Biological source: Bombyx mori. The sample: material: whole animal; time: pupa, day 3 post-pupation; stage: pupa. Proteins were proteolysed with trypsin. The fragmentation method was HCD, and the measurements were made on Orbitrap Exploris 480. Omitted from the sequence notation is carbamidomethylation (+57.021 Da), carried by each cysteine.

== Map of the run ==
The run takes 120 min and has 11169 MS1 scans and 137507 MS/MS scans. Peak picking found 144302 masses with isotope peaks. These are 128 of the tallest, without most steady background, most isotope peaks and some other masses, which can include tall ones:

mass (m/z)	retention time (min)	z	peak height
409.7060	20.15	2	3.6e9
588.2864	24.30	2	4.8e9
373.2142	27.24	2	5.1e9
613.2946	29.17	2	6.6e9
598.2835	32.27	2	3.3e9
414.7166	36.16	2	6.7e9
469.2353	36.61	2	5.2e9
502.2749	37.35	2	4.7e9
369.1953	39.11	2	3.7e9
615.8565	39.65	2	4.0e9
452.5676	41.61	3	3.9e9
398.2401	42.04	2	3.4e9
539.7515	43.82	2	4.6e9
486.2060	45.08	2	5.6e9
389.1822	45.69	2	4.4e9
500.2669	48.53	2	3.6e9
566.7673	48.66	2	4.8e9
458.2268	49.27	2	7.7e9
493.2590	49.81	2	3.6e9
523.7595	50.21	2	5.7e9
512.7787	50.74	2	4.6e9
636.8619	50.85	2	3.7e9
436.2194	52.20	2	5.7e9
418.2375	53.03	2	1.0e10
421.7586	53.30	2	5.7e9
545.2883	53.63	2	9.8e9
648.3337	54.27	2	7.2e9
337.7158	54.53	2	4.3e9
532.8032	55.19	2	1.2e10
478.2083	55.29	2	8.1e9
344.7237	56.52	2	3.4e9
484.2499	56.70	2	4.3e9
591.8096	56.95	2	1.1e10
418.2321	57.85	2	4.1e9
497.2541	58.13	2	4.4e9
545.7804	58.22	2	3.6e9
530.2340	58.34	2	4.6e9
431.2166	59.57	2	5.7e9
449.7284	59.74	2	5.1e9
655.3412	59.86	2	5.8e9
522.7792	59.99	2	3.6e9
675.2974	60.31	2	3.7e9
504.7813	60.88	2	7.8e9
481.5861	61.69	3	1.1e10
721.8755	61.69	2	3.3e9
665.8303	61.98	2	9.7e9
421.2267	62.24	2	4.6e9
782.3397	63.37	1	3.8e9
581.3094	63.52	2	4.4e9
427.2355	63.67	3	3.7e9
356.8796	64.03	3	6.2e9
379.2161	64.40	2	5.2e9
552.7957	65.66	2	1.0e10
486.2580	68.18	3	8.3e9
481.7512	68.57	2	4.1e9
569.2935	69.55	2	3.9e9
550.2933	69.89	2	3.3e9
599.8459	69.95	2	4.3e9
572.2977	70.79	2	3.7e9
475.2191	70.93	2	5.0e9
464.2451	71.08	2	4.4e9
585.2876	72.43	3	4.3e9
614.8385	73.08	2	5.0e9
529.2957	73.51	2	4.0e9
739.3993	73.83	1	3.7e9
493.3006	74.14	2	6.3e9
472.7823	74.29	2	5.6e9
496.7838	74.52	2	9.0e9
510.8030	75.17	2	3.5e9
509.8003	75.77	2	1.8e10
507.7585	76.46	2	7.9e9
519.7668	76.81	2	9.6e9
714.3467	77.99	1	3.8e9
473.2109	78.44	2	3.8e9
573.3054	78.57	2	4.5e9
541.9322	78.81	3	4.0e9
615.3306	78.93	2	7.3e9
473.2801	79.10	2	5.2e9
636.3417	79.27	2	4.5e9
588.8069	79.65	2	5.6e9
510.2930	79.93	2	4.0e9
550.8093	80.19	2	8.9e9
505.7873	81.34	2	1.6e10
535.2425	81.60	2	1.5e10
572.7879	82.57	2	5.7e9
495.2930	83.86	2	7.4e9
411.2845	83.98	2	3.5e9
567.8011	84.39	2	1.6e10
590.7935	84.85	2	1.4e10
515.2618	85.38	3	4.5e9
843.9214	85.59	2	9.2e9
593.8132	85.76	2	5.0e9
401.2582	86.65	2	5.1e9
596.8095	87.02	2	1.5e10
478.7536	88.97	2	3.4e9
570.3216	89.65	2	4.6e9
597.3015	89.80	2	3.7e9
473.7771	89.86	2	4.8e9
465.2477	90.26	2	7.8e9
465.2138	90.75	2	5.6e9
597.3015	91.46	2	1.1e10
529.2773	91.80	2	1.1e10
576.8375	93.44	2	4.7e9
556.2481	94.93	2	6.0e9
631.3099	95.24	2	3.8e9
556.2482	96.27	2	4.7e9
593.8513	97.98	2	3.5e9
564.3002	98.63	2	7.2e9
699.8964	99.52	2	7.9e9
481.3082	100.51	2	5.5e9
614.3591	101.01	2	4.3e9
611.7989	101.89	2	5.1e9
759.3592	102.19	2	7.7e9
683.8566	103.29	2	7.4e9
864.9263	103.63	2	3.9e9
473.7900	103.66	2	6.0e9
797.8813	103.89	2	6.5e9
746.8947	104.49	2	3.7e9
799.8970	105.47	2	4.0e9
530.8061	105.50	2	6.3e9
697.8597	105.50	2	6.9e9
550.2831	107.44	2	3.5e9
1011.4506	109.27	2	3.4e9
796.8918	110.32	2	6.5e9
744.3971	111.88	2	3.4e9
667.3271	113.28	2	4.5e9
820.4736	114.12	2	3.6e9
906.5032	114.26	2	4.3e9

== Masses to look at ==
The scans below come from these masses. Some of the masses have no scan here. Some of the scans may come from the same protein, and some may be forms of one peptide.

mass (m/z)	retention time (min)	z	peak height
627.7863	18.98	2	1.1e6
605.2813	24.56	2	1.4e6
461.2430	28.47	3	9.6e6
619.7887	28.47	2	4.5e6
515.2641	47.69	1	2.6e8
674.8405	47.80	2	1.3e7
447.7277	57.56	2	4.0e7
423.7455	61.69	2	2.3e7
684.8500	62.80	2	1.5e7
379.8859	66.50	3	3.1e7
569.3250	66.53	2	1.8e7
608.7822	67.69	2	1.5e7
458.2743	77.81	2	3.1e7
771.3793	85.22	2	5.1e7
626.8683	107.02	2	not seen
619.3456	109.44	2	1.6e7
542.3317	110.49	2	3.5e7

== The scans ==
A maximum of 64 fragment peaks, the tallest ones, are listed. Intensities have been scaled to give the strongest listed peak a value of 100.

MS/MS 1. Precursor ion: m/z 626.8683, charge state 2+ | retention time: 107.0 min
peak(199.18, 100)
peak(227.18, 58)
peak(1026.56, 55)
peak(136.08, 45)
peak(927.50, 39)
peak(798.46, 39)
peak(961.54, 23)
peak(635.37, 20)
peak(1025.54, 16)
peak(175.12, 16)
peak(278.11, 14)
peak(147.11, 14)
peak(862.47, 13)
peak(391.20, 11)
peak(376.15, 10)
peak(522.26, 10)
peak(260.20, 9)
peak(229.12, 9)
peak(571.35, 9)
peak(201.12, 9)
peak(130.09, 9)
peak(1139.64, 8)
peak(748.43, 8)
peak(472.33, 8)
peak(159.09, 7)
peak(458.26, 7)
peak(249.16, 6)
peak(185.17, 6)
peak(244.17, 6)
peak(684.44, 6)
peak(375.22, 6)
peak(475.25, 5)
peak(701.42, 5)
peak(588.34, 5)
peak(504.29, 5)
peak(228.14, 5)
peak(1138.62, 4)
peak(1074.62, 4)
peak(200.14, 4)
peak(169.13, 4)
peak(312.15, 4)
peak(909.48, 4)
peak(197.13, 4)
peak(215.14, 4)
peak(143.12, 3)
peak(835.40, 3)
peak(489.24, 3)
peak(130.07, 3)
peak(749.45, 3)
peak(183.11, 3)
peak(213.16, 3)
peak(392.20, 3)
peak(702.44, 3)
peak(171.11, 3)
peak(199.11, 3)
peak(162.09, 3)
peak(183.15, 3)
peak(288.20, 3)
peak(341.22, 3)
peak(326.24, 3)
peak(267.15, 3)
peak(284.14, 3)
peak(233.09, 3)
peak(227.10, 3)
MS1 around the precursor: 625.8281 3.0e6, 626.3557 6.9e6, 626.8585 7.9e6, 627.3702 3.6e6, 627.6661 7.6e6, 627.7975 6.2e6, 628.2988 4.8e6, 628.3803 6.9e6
Candidates, best first: {"LLVEYYALLR": "confident"}
Assigned peaks: y1 175.12, y2 288.20, y4 472.33, y6 798.46, y7 927.50, y8 1026.56, y9 1139.64, b2 227.18, b3 326.24, y7-H2O 909.48, a2 199.18, internal LV-CO 185.17, internal VE-CO 201.12, internal LV 213.16, internal VE 229.12, imm(Y) 136.08

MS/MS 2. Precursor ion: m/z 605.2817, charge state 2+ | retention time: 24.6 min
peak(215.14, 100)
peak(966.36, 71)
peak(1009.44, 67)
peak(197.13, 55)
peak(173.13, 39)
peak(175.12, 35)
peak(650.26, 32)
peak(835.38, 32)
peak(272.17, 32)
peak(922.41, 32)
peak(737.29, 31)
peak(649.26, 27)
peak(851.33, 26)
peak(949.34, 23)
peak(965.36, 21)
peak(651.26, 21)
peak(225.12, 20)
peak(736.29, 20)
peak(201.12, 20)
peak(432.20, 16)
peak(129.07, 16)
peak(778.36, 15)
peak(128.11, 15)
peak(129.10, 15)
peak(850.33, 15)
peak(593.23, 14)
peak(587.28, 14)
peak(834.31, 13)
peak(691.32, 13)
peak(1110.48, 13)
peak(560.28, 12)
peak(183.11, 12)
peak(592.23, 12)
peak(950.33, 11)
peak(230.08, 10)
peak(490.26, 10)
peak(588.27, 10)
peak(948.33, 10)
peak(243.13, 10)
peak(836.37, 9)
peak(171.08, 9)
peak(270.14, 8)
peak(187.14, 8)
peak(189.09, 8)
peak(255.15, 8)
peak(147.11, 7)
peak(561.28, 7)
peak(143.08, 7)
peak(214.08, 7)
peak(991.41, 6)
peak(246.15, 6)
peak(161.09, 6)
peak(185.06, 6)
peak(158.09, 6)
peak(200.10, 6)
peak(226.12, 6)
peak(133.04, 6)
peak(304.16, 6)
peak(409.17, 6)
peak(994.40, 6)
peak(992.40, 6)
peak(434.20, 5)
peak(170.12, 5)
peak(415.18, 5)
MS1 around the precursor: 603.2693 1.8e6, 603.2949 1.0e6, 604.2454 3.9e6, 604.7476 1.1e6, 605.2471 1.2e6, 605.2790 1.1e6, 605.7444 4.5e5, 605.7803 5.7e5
Candidates, best first: {"VTSSGSMNEAAR": "confident"}
Assigned peaks: y1 175.12, y2 246.15, y5 560.28, y6 691.32, y7 778.36, y8 835.38, y9 922.41, y10 1009.44, y11 1110.48, b2 201.12, y1-NH3 158.09, y10-NH3 992.40, b2-H2O 183.11, b3-H2O 270.14, a2 173.13
Likely interfering peptide: EIDNSGCCPR, 2+, precursor 604.24. Ions: b2 243.13, y2 272.17, y3 432.20, y4 592.23, y5 649.26, y6 736.29, y7 850.33, y8 965.36

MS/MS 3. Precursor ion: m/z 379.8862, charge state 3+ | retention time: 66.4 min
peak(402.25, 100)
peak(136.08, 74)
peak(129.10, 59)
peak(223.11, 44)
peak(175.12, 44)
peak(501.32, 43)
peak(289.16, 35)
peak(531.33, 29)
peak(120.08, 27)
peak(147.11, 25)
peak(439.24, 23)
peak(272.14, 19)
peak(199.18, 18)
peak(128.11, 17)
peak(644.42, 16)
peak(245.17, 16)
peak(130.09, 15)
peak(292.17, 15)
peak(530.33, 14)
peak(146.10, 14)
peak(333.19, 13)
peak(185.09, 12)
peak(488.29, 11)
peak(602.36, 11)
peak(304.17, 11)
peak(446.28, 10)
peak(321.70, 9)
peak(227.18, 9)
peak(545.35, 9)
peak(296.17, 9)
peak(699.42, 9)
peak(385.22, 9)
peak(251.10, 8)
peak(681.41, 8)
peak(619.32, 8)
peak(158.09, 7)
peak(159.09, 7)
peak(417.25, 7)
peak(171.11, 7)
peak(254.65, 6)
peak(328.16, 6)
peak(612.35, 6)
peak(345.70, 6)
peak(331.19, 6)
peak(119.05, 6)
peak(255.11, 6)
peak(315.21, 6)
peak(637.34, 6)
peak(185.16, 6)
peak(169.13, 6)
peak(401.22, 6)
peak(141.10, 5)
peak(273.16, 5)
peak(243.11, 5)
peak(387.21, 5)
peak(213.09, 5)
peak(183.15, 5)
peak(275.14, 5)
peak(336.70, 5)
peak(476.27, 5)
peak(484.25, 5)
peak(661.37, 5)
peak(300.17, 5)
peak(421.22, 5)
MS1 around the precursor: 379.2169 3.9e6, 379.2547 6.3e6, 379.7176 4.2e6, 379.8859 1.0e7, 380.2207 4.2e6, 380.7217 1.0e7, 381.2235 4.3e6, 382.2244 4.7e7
Candidates, best first: {"YKFPTVLNR": "confident"}
Assigned peaks: y1 175.12, y2 289.16, y3 402.25, y4 501.32, y5 602.36, y6 699.42, b2 292.17, b3 439.24, b5 637.34, y1-NH3 158.09, y2-NH3 272.14, y3-NH3 385.22, y6-H2O 681.41, b2-NH3 275.14, b3-H2O 421.22, b5-H2O 619.32, imm(F) 120.08, imm(Y) 136.08

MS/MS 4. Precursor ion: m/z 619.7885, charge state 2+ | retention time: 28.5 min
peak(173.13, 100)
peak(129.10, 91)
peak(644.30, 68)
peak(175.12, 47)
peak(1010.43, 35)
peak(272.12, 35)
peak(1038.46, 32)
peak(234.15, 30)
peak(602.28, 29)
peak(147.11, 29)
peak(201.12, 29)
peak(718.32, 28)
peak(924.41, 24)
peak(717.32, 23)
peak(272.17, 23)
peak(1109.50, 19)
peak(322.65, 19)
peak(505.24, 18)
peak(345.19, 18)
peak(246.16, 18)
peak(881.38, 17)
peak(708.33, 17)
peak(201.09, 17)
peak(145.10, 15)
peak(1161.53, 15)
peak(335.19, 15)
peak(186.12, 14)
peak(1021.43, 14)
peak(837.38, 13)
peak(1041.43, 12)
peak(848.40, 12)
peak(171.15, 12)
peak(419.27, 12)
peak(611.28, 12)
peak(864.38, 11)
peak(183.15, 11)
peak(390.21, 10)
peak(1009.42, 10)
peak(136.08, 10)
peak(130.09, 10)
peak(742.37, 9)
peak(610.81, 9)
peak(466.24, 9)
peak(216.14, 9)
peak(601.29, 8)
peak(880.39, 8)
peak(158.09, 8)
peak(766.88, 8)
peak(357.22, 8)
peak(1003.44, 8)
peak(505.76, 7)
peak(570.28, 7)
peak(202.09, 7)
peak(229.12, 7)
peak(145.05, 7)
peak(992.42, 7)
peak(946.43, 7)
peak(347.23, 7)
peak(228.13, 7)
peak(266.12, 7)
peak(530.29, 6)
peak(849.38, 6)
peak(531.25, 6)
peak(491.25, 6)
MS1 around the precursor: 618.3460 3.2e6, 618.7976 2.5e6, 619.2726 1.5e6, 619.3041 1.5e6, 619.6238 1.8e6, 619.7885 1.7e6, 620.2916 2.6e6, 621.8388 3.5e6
Candidates, best first: {"SLNSENQMSTK": "confident"}
Assigned peaks: y1 147.11, y3 335.19, y4 466.24, y6 708.33, y7 837.38, y8 924.41, y9 1038.46, b2 201.12, b5 531.25, y1-H2O 129.10, y1-NH3 130.09, y9-NH3 1021.43, a2 173.13, parent-NH3(2+) 611.28

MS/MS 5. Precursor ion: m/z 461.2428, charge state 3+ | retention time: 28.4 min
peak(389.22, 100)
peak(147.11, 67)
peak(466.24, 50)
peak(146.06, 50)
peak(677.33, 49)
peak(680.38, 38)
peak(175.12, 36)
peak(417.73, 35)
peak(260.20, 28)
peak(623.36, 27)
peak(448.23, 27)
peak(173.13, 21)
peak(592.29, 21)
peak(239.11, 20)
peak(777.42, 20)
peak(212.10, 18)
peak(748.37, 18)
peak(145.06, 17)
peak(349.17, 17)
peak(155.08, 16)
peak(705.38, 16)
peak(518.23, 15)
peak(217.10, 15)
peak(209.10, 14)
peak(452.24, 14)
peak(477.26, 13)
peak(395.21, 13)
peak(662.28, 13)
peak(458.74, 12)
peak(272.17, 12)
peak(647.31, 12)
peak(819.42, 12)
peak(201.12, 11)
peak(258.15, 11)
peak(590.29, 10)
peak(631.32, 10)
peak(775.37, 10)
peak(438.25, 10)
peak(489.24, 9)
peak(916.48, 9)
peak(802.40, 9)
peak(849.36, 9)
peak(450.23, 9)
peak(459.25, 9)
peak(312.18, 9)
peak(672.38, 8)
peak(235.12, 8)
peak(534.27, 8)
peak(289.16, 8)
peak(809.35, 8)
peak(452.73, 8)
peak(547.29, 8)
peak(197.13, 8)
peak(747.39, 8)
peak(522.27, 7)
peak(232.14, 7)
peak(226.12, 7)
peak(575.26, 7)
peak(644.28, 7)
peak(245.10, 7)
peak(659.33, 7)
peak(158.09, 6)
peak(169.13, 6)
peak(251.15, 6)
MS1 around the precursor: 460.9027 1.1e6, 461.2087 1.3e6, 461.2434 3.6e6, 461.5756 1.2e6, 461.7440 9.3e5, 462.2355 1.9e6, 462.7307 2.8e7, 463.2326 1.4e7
Candidates, best first: {"HTVGAPNLDKSDK": "confident"}
Assigned peaks: y1 147.11, y3 349.17, y4 477.26, y5 592.29, y6 705.38, y7 819.42, y8 916.48, y8(2+) 458.74, b2 239.11, b4 395.21, b5 466.24, y7-NH3 802.40, y8-NH3(2+) 450.23, b5-H2O 448.23, b7-H2O 659.33, a5 438.25, internal GAP 226.12, internal TVG 258.15

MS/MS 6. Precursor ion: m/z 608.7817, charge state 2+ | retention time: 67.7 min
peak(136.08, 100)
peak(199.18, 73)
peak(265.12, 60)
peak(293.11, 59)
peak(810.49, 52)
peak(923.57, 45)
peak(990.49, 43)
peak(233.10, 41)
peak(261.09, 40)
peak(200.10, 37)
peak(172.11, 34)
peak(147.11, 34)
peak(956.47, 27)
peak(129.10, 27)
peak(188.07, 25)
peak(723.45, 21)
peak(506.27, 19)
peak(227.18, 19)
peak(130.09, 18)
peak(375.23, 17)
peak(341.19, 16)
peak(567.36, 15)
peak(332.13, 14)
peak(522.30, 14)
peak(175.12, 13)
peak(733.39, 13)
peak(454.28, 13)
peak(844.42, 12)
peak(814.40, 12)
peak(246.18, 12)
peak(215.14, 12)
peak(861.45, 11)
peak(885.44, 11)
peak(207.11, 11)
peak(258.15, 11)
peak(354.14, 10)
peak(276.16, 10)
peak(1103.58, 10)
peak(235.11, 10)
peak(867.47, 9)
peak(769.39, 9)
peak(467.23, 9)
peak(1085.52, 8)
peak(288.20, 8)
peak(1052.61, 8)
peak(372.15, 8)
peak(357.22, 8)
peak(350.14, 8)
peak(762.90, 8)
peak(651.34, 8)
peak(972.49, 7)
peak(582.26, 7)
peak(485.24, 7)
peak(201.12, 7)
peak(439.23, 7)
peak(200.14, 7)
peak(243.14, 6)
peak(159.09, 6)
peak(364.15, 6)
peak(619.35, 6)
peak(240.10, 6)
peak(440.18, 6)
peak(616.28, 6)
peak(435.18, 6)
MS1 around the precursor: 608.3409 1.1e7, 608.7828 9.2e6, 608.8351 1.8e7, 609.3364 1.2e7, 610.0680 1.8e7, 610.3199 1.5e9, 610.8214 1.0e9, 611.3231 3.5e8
Candidates, best first: {"MEAAYEFVEK": "confident"}
Assigned peaks: y1 147.11, y2 276.16, y3 375.23, y4 522.30, y5 651.34, y6 814.40, y7 885.44, y8 956.47, y9 1085.52, b2 261.09, b3 332.13, y1-H2O 129.10, y1-NH3 130.09, y2-H2O 258.15, y3-H2O 357.22, a2 233.10, internal AYE 364.15, imm(Y) 136.08
Likely interfering peptide: IIEQNIMEVK, 2+, precursor 608.83. Ions: b2 227.18, y2 246.18, y4 506.27, y5 619.35, y6 733.39, y7 861.45, y8 990.49, y9 1103.58

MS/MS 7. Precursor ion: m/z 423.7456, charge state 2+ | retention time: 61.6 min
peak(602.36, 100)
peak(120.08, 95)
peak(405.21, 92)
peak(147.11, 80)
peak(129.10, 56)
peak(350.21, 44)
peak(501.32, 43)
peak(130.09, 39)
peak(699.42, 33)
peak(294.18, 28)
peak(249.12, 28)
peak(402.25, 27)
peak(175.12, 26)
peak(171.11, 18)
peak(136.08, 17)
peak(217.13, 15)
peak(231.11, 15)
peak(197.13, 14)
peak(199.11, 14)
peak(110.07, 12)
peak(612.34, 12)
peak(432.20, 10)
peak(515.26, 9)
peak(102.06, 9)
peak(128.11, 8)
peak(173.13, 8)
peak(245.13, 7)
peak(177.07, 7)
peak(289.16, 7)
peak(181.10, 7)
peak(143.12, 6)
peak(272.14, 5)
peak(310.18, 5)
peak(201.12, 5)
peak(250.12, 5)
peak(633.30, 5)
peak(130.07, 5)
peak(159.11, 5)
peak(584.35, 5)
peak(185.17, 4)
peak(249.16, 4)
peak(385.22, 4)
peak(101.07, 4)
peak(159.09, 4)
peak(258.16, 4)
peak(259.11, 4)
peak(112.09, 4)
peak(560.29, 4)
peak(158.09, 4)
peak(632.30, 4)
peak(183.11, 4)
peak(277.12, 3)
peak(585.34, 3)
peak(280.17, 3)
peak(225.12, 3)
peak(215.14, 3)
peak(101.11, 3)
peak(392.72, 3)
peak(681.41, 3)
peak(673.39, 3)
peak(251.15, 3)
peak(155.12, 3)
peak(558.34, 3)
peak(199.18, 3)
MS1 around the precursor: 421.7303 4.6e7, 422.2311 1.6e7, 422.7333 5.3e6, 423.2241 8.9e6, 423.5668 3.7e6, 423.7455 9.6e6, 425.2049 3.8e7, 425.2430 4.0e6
Compared with scan 3, this peptide measures about 291.16 Da lighter. Recurring here: scan 3's y1, y2, y3, y4, y5 and y6.
Candidates, best first: {"FPTVLNR": "confident"}
Assigned peaks: y1 175.12, y2 289.16, y3 402.25, y4 501.32, y5 602.36, y6 699.42, y6(2+) 350.21, b2 245.13, y1-NH3 158.09, y2-NH3 272.14, y3-NH3 385.22, y5-H2O 584.35, y6-H2O 681.41, a2 217.13, internal PT-CO 171.11, internal TV-CO 173.13, internal PT-H2O 181.10, internal TV-H2O 183.11, internal PT 199.11, internal TV 201.12, imm(R-NH3) 112.09, imm(F) 120.08

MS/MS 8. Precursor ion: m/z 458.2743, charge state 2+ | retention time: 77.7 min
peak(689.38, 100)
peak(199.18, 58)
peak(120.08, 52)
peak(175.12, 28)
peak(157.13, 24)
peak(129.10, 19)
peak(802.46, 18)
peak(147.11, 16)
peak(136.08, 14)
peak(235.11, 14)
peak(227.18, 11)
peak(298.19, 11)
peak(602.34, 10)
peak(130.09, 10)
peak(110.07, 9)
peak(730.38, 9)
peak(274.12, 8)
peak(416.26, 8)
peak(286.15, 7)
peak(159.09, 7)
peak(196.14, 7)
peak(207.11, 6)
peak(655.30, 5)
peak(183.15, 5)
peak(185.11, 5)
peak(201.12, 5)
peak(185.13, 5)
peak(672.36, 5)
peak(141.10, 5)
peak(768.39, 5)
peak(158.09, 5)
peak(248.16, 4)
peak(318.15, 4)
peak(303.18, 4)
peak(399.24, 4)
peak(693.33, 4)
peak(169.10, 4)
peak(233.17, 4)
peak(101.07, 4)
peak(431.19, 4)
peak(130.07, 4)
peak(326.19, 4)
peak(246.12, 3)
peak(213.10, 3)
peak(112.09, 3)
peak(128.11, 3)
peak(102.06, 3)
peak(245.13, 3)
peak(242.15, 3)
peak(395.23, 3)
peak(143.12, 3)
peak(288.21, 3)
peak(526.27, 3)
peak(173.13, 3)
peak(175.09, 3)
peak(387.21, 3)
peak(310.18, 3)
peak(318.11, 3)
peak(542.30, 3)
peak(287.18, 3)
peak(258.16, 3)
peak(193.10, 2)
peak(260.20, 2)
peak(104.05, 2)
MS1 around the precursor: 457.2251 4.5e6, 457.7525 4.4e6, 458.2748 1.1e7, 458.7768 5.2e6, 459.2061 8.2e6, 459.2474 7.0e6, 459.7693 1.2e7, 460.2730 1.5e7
Candidates, best first: {"IISWLQR": "confident"}
Assigned peaks: y1 175.12, y2 303.18, y3 416.26, y4 602.34, y5 689.38, y6 802.46, b2 227.18, y1-NH3 158.09, y2-NH3 286.15, y3-NH3 399.24, a2 199.18, internal IS-CO 173.13, internal IS 201.12, internal LQ 242.15, internal SW-CO 246.12, internal SW 274.12, internal ISW 387.21, imm(Q) 101.07, imm(R-NH3) 112.09, imm(W) 159.09

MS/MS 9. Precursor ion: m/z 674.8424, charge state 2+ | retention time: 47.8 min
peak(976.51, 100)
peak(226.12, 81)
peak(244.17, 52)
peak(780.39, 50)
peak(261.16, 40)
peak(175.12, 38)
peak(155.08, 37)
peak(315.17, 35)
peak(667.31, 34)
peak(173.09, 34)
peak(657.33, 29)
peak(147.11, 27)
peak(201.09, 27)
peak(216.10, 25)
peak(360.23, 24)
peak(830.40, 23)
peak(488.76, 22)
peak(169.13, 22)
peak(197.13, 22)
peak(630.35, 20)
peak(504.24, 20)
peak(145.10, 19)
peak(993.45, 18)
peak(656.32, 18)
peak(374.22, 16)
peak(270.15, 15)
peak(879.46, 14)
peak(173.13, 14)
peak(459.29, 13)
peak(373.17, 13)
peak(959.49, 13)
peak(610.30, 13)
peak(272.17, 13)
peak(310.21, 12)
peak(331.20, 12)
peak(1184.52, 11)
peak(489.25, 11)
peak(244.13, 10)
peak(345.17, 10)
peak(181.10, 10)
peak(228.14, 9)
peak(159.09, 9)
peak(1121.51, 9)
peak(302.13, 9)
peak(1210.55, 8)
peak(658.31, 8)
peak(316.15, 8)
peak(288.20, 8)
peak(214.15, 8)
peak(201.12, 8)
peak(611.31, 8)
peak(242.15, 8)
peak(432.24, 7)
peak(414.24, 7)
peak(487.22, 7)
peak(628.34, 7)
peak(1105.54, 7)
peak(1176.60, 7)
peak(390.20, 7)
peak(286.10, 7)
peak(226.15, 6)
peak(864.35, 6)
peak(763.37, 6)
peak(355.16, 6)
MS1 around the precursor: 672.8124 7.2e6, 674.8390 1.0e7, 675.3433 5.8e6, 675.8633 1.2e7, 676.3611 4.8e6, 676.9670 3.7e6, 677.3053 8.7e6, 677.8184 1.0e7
Candidates, best first: {"ATAEPVLYNNEK": "confident"}
Assigned peaks: y1 147.11, y3 390.20, y4 504.24, y5 667.31, y6 780.39, y7 879.46, y8 976.51, y8(2+) 488.76, y10 1176.60, b2 173.09, b3 244.13, b4 373.17, b9 959.49, y4-NH3 487.22, y6-NH3 763.37, b2-H2O 155.08, b3-H2O 226.12, b4-H2O 355.16, a2 145.10, internal PV-CO 169.13, internal PV 197.13, internal AE 201.09, internal TAE 302.13, internal PVL 310.21

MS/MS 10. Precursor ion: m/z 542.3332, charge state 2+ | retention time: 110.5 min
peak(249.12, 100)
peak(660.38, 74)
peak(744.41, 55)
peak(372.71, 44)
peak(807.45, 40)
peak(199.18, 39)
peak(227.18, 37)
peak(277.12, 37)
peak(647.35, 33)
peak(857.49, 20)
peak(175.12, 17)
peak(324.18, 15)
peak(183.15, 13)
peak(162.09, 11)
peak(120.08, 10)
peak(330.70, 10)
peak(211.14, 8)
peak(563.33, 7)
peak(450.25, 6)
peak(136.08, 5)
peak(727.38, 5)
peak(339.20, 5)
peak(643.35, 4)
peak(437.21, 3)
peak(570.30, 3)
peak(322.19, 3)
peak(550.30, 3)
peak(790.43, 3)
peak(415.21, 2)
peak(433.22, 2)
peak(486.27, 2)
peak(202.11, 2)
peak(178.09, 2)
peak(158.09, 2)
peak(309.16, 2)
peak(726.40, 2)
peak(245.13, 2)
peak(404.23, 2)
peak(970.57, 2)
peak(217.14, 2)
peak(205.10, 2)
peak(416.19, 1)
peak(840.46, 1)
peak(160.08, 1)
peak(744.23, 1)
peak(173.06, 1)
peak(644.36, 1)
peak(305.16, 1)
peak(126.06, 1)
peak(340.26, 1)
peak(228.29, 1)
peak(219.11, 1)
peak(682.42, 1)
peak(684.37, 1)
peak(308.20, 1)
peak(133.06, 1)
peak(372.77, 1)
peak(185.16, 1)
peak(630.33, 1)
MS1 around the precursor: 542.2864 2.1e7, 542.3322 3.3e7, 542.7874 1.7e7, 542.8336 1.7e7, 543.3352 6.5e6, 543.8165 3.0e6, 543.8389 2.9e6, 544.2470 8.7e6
Candidates, best first: {"LILPPIFDR": "confident"}
Assigned peaks: y1 175.12, y3 437.21, y4 550.30, y5 647.35, y5(2+) 324.18, y6 744.41, y6(2+) 372.71, y7 857.49, y8 970.57, b2 227.18, b3 340.26, y1-NH3 158.09, y5-NH3 630.33, y6-NH3 727.38, y7-NH3 840.46, a2 199.18, internal LP-CO 183.15, internal LP 211.14, internal LPP 308.20, internal PPIFD 570.30, imm(F) 120.08

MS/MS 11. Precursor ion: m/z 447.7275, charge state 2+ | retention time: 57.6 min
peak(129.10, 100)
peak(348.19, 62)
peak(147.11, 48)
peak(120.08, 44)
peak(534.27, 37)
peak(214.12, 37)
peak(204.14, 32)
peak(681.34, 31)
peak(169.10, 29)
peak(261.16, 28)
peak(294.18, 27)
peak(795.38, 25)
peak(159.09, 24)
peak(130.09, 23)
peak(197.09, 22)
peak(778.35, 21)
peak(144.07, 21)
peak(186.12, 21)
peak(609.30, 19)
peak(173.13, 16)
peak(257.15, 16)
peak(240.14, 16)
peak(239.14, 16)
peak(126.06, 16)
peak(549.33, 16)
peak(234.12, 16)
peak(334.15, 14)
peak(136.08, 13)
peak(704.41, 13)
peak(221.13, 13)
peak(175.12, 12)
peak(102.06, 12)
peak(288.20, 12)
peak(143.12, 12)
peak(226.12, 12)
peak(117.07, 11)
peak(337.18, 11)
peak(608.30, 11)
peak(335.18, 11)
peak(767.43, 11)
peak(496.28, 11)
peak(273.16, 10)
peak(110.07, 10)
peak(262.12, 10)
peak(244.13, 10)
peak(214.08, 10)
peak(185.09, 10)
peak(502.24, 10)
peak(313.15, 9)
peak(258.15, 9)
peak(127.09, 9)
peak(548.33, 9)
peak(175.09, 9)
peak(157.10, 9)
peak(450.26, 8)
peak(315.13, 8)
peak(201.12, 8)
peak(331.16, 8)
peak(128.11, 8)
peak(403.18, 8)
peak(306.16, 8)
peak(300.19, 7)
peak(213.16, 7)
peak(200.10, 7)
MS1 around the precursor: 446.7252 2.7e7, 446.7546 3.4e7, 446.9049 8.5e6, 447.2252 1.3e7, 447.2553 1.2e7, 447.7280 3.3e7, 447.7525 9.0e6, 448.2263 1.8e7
Candidates, best first: {"VNFWSNK": "confident"}
Assigned peaks: y1 147.11, y2 261.16, y3 348.19, y4 534.27, y5 681.34, y6 795.38, b2 214.12, y1-H2O 129.10, y1-NH3 130.09, y2-NH3 244.13, y3-NH3 331.16, y6-NH3 778.35, b2-NH3 197.09, a2 186.12, imm(F) 120.08, imm(W) 159.09

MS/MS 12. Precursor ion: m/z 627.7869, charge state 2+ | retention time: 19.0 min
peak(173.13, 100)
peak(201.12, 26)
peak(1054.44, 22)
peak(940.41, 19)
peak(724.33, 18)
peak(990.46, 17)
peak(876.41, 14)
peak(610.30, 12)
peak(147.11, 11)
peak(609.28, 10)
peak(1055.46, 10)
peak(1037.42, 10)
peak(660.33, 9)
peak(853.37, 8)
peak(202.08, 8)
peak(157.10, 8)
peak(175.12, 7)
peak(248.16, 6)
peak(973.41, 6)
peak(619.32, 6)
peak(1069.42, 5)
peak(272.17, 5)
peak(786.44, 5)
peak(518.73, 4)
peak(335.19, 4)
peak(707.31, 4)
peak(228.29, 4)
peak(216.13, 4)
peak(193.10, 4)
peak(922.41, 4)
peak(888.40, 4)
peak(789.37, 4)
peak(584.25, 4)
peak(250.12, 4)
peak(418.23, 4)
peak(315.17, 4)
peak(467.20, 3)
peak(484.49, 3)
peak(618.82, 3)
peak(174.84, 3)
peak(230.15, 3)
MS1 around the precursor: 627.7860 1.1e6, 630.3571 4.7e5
Compared with scan 4, the neutral mass is about 16.00 Da heavier. Recurring here: scan 4's b2, y1 and y3. Shifted by that mass: that scan's y6 to 724.33, y7 to 853.37, y8 to 940.41, y9 to 1054.44.
Candidates, best first: {"SLNSENQM(ox)STK": "confident"}
Assigned peaks: y1 147.11, y2 248.16, y3 335.19, y5 610.30, y6 724.33, y7 853.37, y8 940.41, y9 1054.44, b2 201.12, b3 315.17, y2-H2O 230.15, y6-CH4SO 660.33, y6-NH3 707.31, y7-CH4SO 789.37, y8-CH4SO 876.41, y8-H2O 922.41, y9-CH4SO 990.46, y9-NH3 1037.42, y9-H2O(2+) 518.73, a2 173.13, internal NS 202.08

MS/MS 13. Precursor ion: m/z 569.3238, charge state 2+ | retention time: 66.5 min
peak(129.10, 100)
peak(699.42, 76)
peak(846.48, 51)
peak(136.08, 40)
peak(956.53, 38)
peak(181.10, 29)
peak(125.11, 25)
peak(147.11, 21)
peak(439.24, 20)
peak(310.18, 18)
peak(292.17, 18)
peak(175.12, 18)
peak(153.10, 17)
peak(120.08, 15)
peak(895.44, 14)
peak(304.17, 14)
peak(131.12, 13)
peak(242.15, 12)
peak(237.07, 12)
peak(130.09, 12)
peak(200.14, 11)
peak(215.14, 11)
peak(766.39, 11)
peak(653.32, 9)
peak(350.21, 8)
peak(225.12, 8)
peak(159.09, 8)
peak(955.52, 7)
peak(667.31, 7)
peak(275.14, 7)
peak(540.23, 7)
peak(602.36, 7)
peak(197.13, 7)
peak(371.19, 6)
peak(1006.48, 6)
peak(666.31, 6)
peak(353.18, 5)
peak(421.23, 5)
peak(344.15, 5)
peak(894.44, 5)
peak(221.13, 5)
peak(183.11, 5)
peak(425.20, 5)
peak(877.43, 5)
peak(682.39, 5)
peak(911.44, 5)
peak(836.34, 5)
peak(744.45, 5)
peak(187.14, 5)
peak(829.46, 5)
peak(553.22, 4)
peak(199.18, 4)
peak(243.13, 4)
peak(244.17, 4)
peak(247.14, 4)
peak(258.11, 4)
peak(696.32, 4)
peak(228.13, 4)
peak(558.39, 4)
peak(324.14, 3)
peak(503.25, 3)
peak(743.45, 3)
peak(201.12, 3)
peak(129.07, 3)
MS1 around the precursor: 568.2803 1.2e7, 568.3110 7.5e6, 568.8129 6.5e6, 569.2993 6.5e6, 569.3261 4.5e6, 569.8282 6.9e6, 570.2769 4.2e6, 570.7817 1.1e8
The same neutral mass as scan 3, in a different charge state and at about the same time. Shared peaks include scan 3's b2, b3, y1, y5 and y6.
Candidates, best first: {"YKFPTVLNR": "confident"}
Assigned peaks: y1 175.12, y5 602.36, y6 699.42, y6(2+) 350.21, y7 846.48, b2 292.17, b3 439.24, y6-NH3 682.39, y7-NH3 829.46, b2-NH3 275.14, b3-H2O 421.23, imm(F) 120.08, imm(Y) 136.08

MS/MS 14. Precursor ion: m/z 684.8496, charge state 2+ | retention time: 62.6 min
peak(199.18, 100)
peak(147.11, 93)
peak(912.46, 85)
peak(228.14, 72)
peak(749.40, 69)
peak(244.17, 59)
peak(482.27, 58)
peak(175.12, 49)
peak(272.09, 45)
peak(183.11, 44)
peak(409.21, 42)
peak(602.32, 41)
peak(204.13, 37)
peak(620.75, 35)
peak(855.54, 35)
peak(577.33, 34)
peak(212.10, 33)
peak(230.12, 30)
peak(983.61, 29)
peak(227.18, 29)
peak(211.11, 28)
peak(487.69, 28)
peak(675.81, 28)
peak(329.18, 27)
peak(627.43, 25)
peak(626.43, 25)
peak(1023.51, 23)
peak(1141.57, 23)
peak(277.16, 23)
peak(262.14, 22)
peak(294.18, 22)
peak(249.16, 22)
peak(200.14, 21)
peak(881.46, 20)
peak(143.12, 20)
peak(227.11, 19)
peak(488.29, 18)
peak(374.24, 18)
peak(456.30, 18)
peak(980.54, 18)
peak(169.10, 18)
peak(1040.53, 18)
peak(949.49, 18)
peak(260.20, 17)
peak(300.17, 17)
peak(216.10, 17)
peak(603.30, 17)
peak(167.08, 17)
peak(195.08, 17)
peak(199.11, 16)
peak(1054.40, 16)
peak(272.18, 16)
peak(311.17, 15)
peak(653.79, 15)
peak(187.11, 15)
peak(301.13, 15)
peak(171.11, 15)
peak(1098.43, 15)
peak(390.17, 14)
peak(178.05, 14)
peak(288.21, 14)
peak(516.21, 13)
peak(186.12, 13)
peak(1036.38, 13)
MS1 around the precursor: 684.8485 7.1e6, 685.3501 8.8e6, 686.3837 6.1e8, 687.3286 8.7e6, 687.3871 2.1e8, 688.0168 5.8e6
Candidates, best first: {"LNTQYFNNNLK": "confident"}
Assigned peaks: y1 147.11, y2 260.20, y3 374.24, y4 488.29, y5 602.32, y6 749.40, y7 912.46, y8 1040.53, y9 1141.57, b2 228.14, b3 329.18, y8-NH3 1023.51, b2-NH3 211.11, b3-H2O 311.17, a2 200.14

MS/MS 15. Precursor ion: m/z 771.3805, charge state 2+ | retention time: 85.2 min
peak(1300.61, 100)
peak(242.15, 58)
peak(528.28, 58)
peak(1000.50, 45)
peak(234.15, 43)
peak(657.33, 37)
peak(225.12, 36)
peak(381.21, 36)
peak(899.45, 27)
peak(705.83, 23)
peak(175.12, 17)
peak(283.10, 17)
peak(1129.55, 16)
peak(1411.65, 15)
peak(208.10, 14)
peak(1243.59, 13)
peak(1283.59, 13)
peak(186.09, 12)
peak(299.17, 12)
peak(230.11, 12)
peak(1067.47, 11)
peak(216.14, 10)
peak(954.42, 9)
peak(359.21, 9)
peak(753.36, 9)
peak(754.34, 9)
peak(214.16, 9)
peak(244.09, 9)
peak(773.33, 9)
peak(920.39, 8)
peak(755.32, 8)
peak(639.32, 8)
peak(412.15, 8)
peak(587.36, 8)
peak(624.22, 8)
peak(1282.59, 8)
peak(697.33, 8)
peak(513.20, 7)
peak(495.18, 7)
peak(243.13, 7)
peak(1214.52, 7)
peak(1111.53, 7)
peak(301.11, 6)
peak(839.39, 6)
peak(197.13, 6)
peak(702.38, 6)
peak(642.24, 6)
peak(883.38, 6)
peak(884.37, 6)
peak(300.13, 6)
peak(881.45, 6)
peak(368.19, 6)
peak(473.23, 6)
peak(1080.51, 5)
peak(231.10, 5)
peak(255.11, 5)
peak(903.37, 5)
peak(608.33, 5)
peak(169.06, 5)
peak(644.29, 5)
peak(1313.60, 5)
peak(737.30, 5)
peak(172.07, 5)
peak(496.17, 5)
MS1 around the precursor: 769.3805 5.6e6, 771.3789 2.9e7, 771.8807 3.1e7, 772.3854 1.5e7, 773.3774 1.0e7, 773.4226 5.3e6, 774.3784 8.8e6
Candidates, best first: {"IQGNETELEFFSK": "confident"}
Assigned peaks: y2 234.15, y3 381.21, y4 528.28, y5 657.33, y7 899.45, y8 1000.50, y9 1129.55, y10 1243.59, y11 1300.61, b2 242.15, b3 299.17, y2-H2O 216.14, y5-H2O 639.32, y7-H2O 881.45, y9-H2O 1111.53, y11-H2O 1282.59, y11-NH3 1283.59, y12-NH3 1411.65, y12-H2O(2+) 705.83, b2-NH3 225.12, b7-H2O 754.34, b7-NH3 755.32, a2 214.16, internal GN 172.07, internal QG 186.09, internal ET 231.10, internal NE 244.09, internal GNE-H2O 283.10, internal QGN 300.13, internal GNE 301.11, internal ETEL 473.23

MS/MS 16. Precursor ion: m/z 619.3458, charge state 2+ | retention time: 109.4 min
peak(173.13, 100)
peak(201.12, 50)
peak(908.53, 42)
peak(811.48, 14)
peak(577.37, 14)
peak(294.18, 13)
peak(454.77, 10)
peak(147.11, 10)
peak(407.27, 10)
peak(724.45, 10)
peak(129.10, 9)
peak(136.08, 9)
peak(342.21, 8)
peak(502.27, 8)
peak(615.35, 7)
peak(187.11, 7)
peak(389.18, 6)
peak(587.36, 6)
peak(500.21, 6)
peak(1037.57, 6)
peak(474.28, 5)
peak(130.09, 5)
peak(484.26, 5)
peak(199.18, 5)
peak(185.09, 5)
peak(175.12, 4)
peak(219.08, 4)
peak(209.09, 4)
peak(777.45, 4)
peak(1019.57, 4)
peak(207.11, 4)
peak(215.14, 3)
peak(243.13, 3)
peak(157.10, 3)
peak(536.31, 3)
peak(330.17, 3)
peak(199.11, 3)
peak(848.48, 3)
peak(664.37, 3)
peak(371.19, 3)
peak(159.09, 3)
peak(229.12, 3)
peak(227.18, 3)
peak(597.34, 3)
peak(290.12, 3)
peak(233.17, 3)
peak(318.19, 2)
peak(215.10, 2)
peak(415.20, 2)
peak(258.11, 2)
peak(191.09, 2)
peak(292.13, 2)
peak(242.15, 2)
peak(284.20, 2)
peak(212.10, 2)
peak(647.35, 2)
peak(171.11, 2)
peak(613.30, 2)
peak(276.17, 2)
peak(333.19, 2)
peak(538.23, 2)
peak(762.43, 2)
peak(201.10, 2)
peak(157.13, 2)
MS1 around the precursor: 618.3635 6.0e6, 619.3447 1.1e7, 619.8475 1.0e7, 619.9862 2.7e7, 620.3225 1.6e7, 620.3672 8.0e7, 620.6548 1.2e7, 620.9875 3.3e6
Candidates, best first: {"SLEPSFGLLFK": "confident"}
Assigned peaks: y1 147.11, y2 294.18, y3 407.27, y5 577.37, y6 724.45, y7 811.48, y8 908.53, y8(2+) 454.77, y9 1037.57, b2 201.12, b3 330.17, y1-H2O 129.10, y1-NH3 130.09, y2-H2O 276.17, y9-H2O 1019.57, a2 173.13, internal PS-CO 157.10, internal GL 171.11, internal PS 185.09, internal LL-CO 199.18, internal LE-CO 215.14, internal LL 227.18, internal LE 243.13, internal GLL 284.20, internal SFG 292.13, internal PSFG 389.18, internal PSFGL 502.27, internal PSFGLL 615.35

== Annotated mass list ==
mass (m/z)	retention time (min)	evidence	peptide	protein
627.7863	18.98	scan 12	SLNSENQM(ox)STK	Uncharacterized protein (A0A8R2R8H9)
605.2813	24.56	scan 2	VTSSGSMNEAAR	Monocarboxylate transporter (A0A8R2C6Z2)
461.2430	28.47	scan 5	HTVGAPNLDKSDK	Uncharacterized protein (A0A8R2R8H9)
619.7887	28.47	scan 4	SLNSENQMSTK	Uncharacterized protein (A0A8R2R8H9)
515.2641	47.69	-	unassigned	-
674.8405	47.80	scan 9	ATAEPVLYNNEK	gste
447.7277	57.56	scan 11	VNFWSNK	Uncharacterized protein (A0A8R2R8H9)
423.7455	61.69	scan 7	FPTVLNR	Uncharacterized protein (A0A8R2R8H9)
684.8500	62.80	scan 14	LNTQYFNNNLK	Uncharacterized protein (A0A8R2R8H9)
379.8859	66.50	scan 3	YKFPTVLNR	Uncharacterized protein (A0A8R2R8H9)
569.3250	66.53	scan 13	YKFPTVLNR	Uncharacterized protein (A0A8R2R8H9)
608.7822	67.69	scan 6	MEAAYEFVEK	gste
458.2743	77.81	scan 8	IISWLQR	gste
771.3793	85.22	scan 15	IQGNETELEFFSK	Uncharacterized protein (A0A8R2R8H9)
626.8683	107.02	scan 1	LLVEYYALLR	DNA replication licensing factor MCM6 (A0A8R2MAK1)
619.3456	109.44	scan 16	SLEPSFGLLFK	Monocarboxylate transporter (A0A8R2C6Z2)
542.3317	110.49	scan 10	LILPPIFDR	Monocarboxylate transporter (A0A8R2C6Z2)

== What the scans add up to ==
- Scans 2, 10 and 16: 3 peptides of Monocarboxylate transporter (A0A8R2C6Z2). These scans cover residues 43-53, 306-317 and 435-443 of its 573 residues.
- Scans 3, 4, 5, 7, 11, 12, 13, 14 and 15: 7 peptides of Uncharacterized protein (A0A8R2R8H9). These scans cover residues 18-28, 48-56, 72-78, 97-109, 171-181 and 192-204 of its 246 residues.
- Scans 6, 8 and 9: 3 peptides of Epsilon-class glutathione transferase (gste, B0LB16). These scans cover residues 113-124, 134-143 and 183-189 of its 217 residues.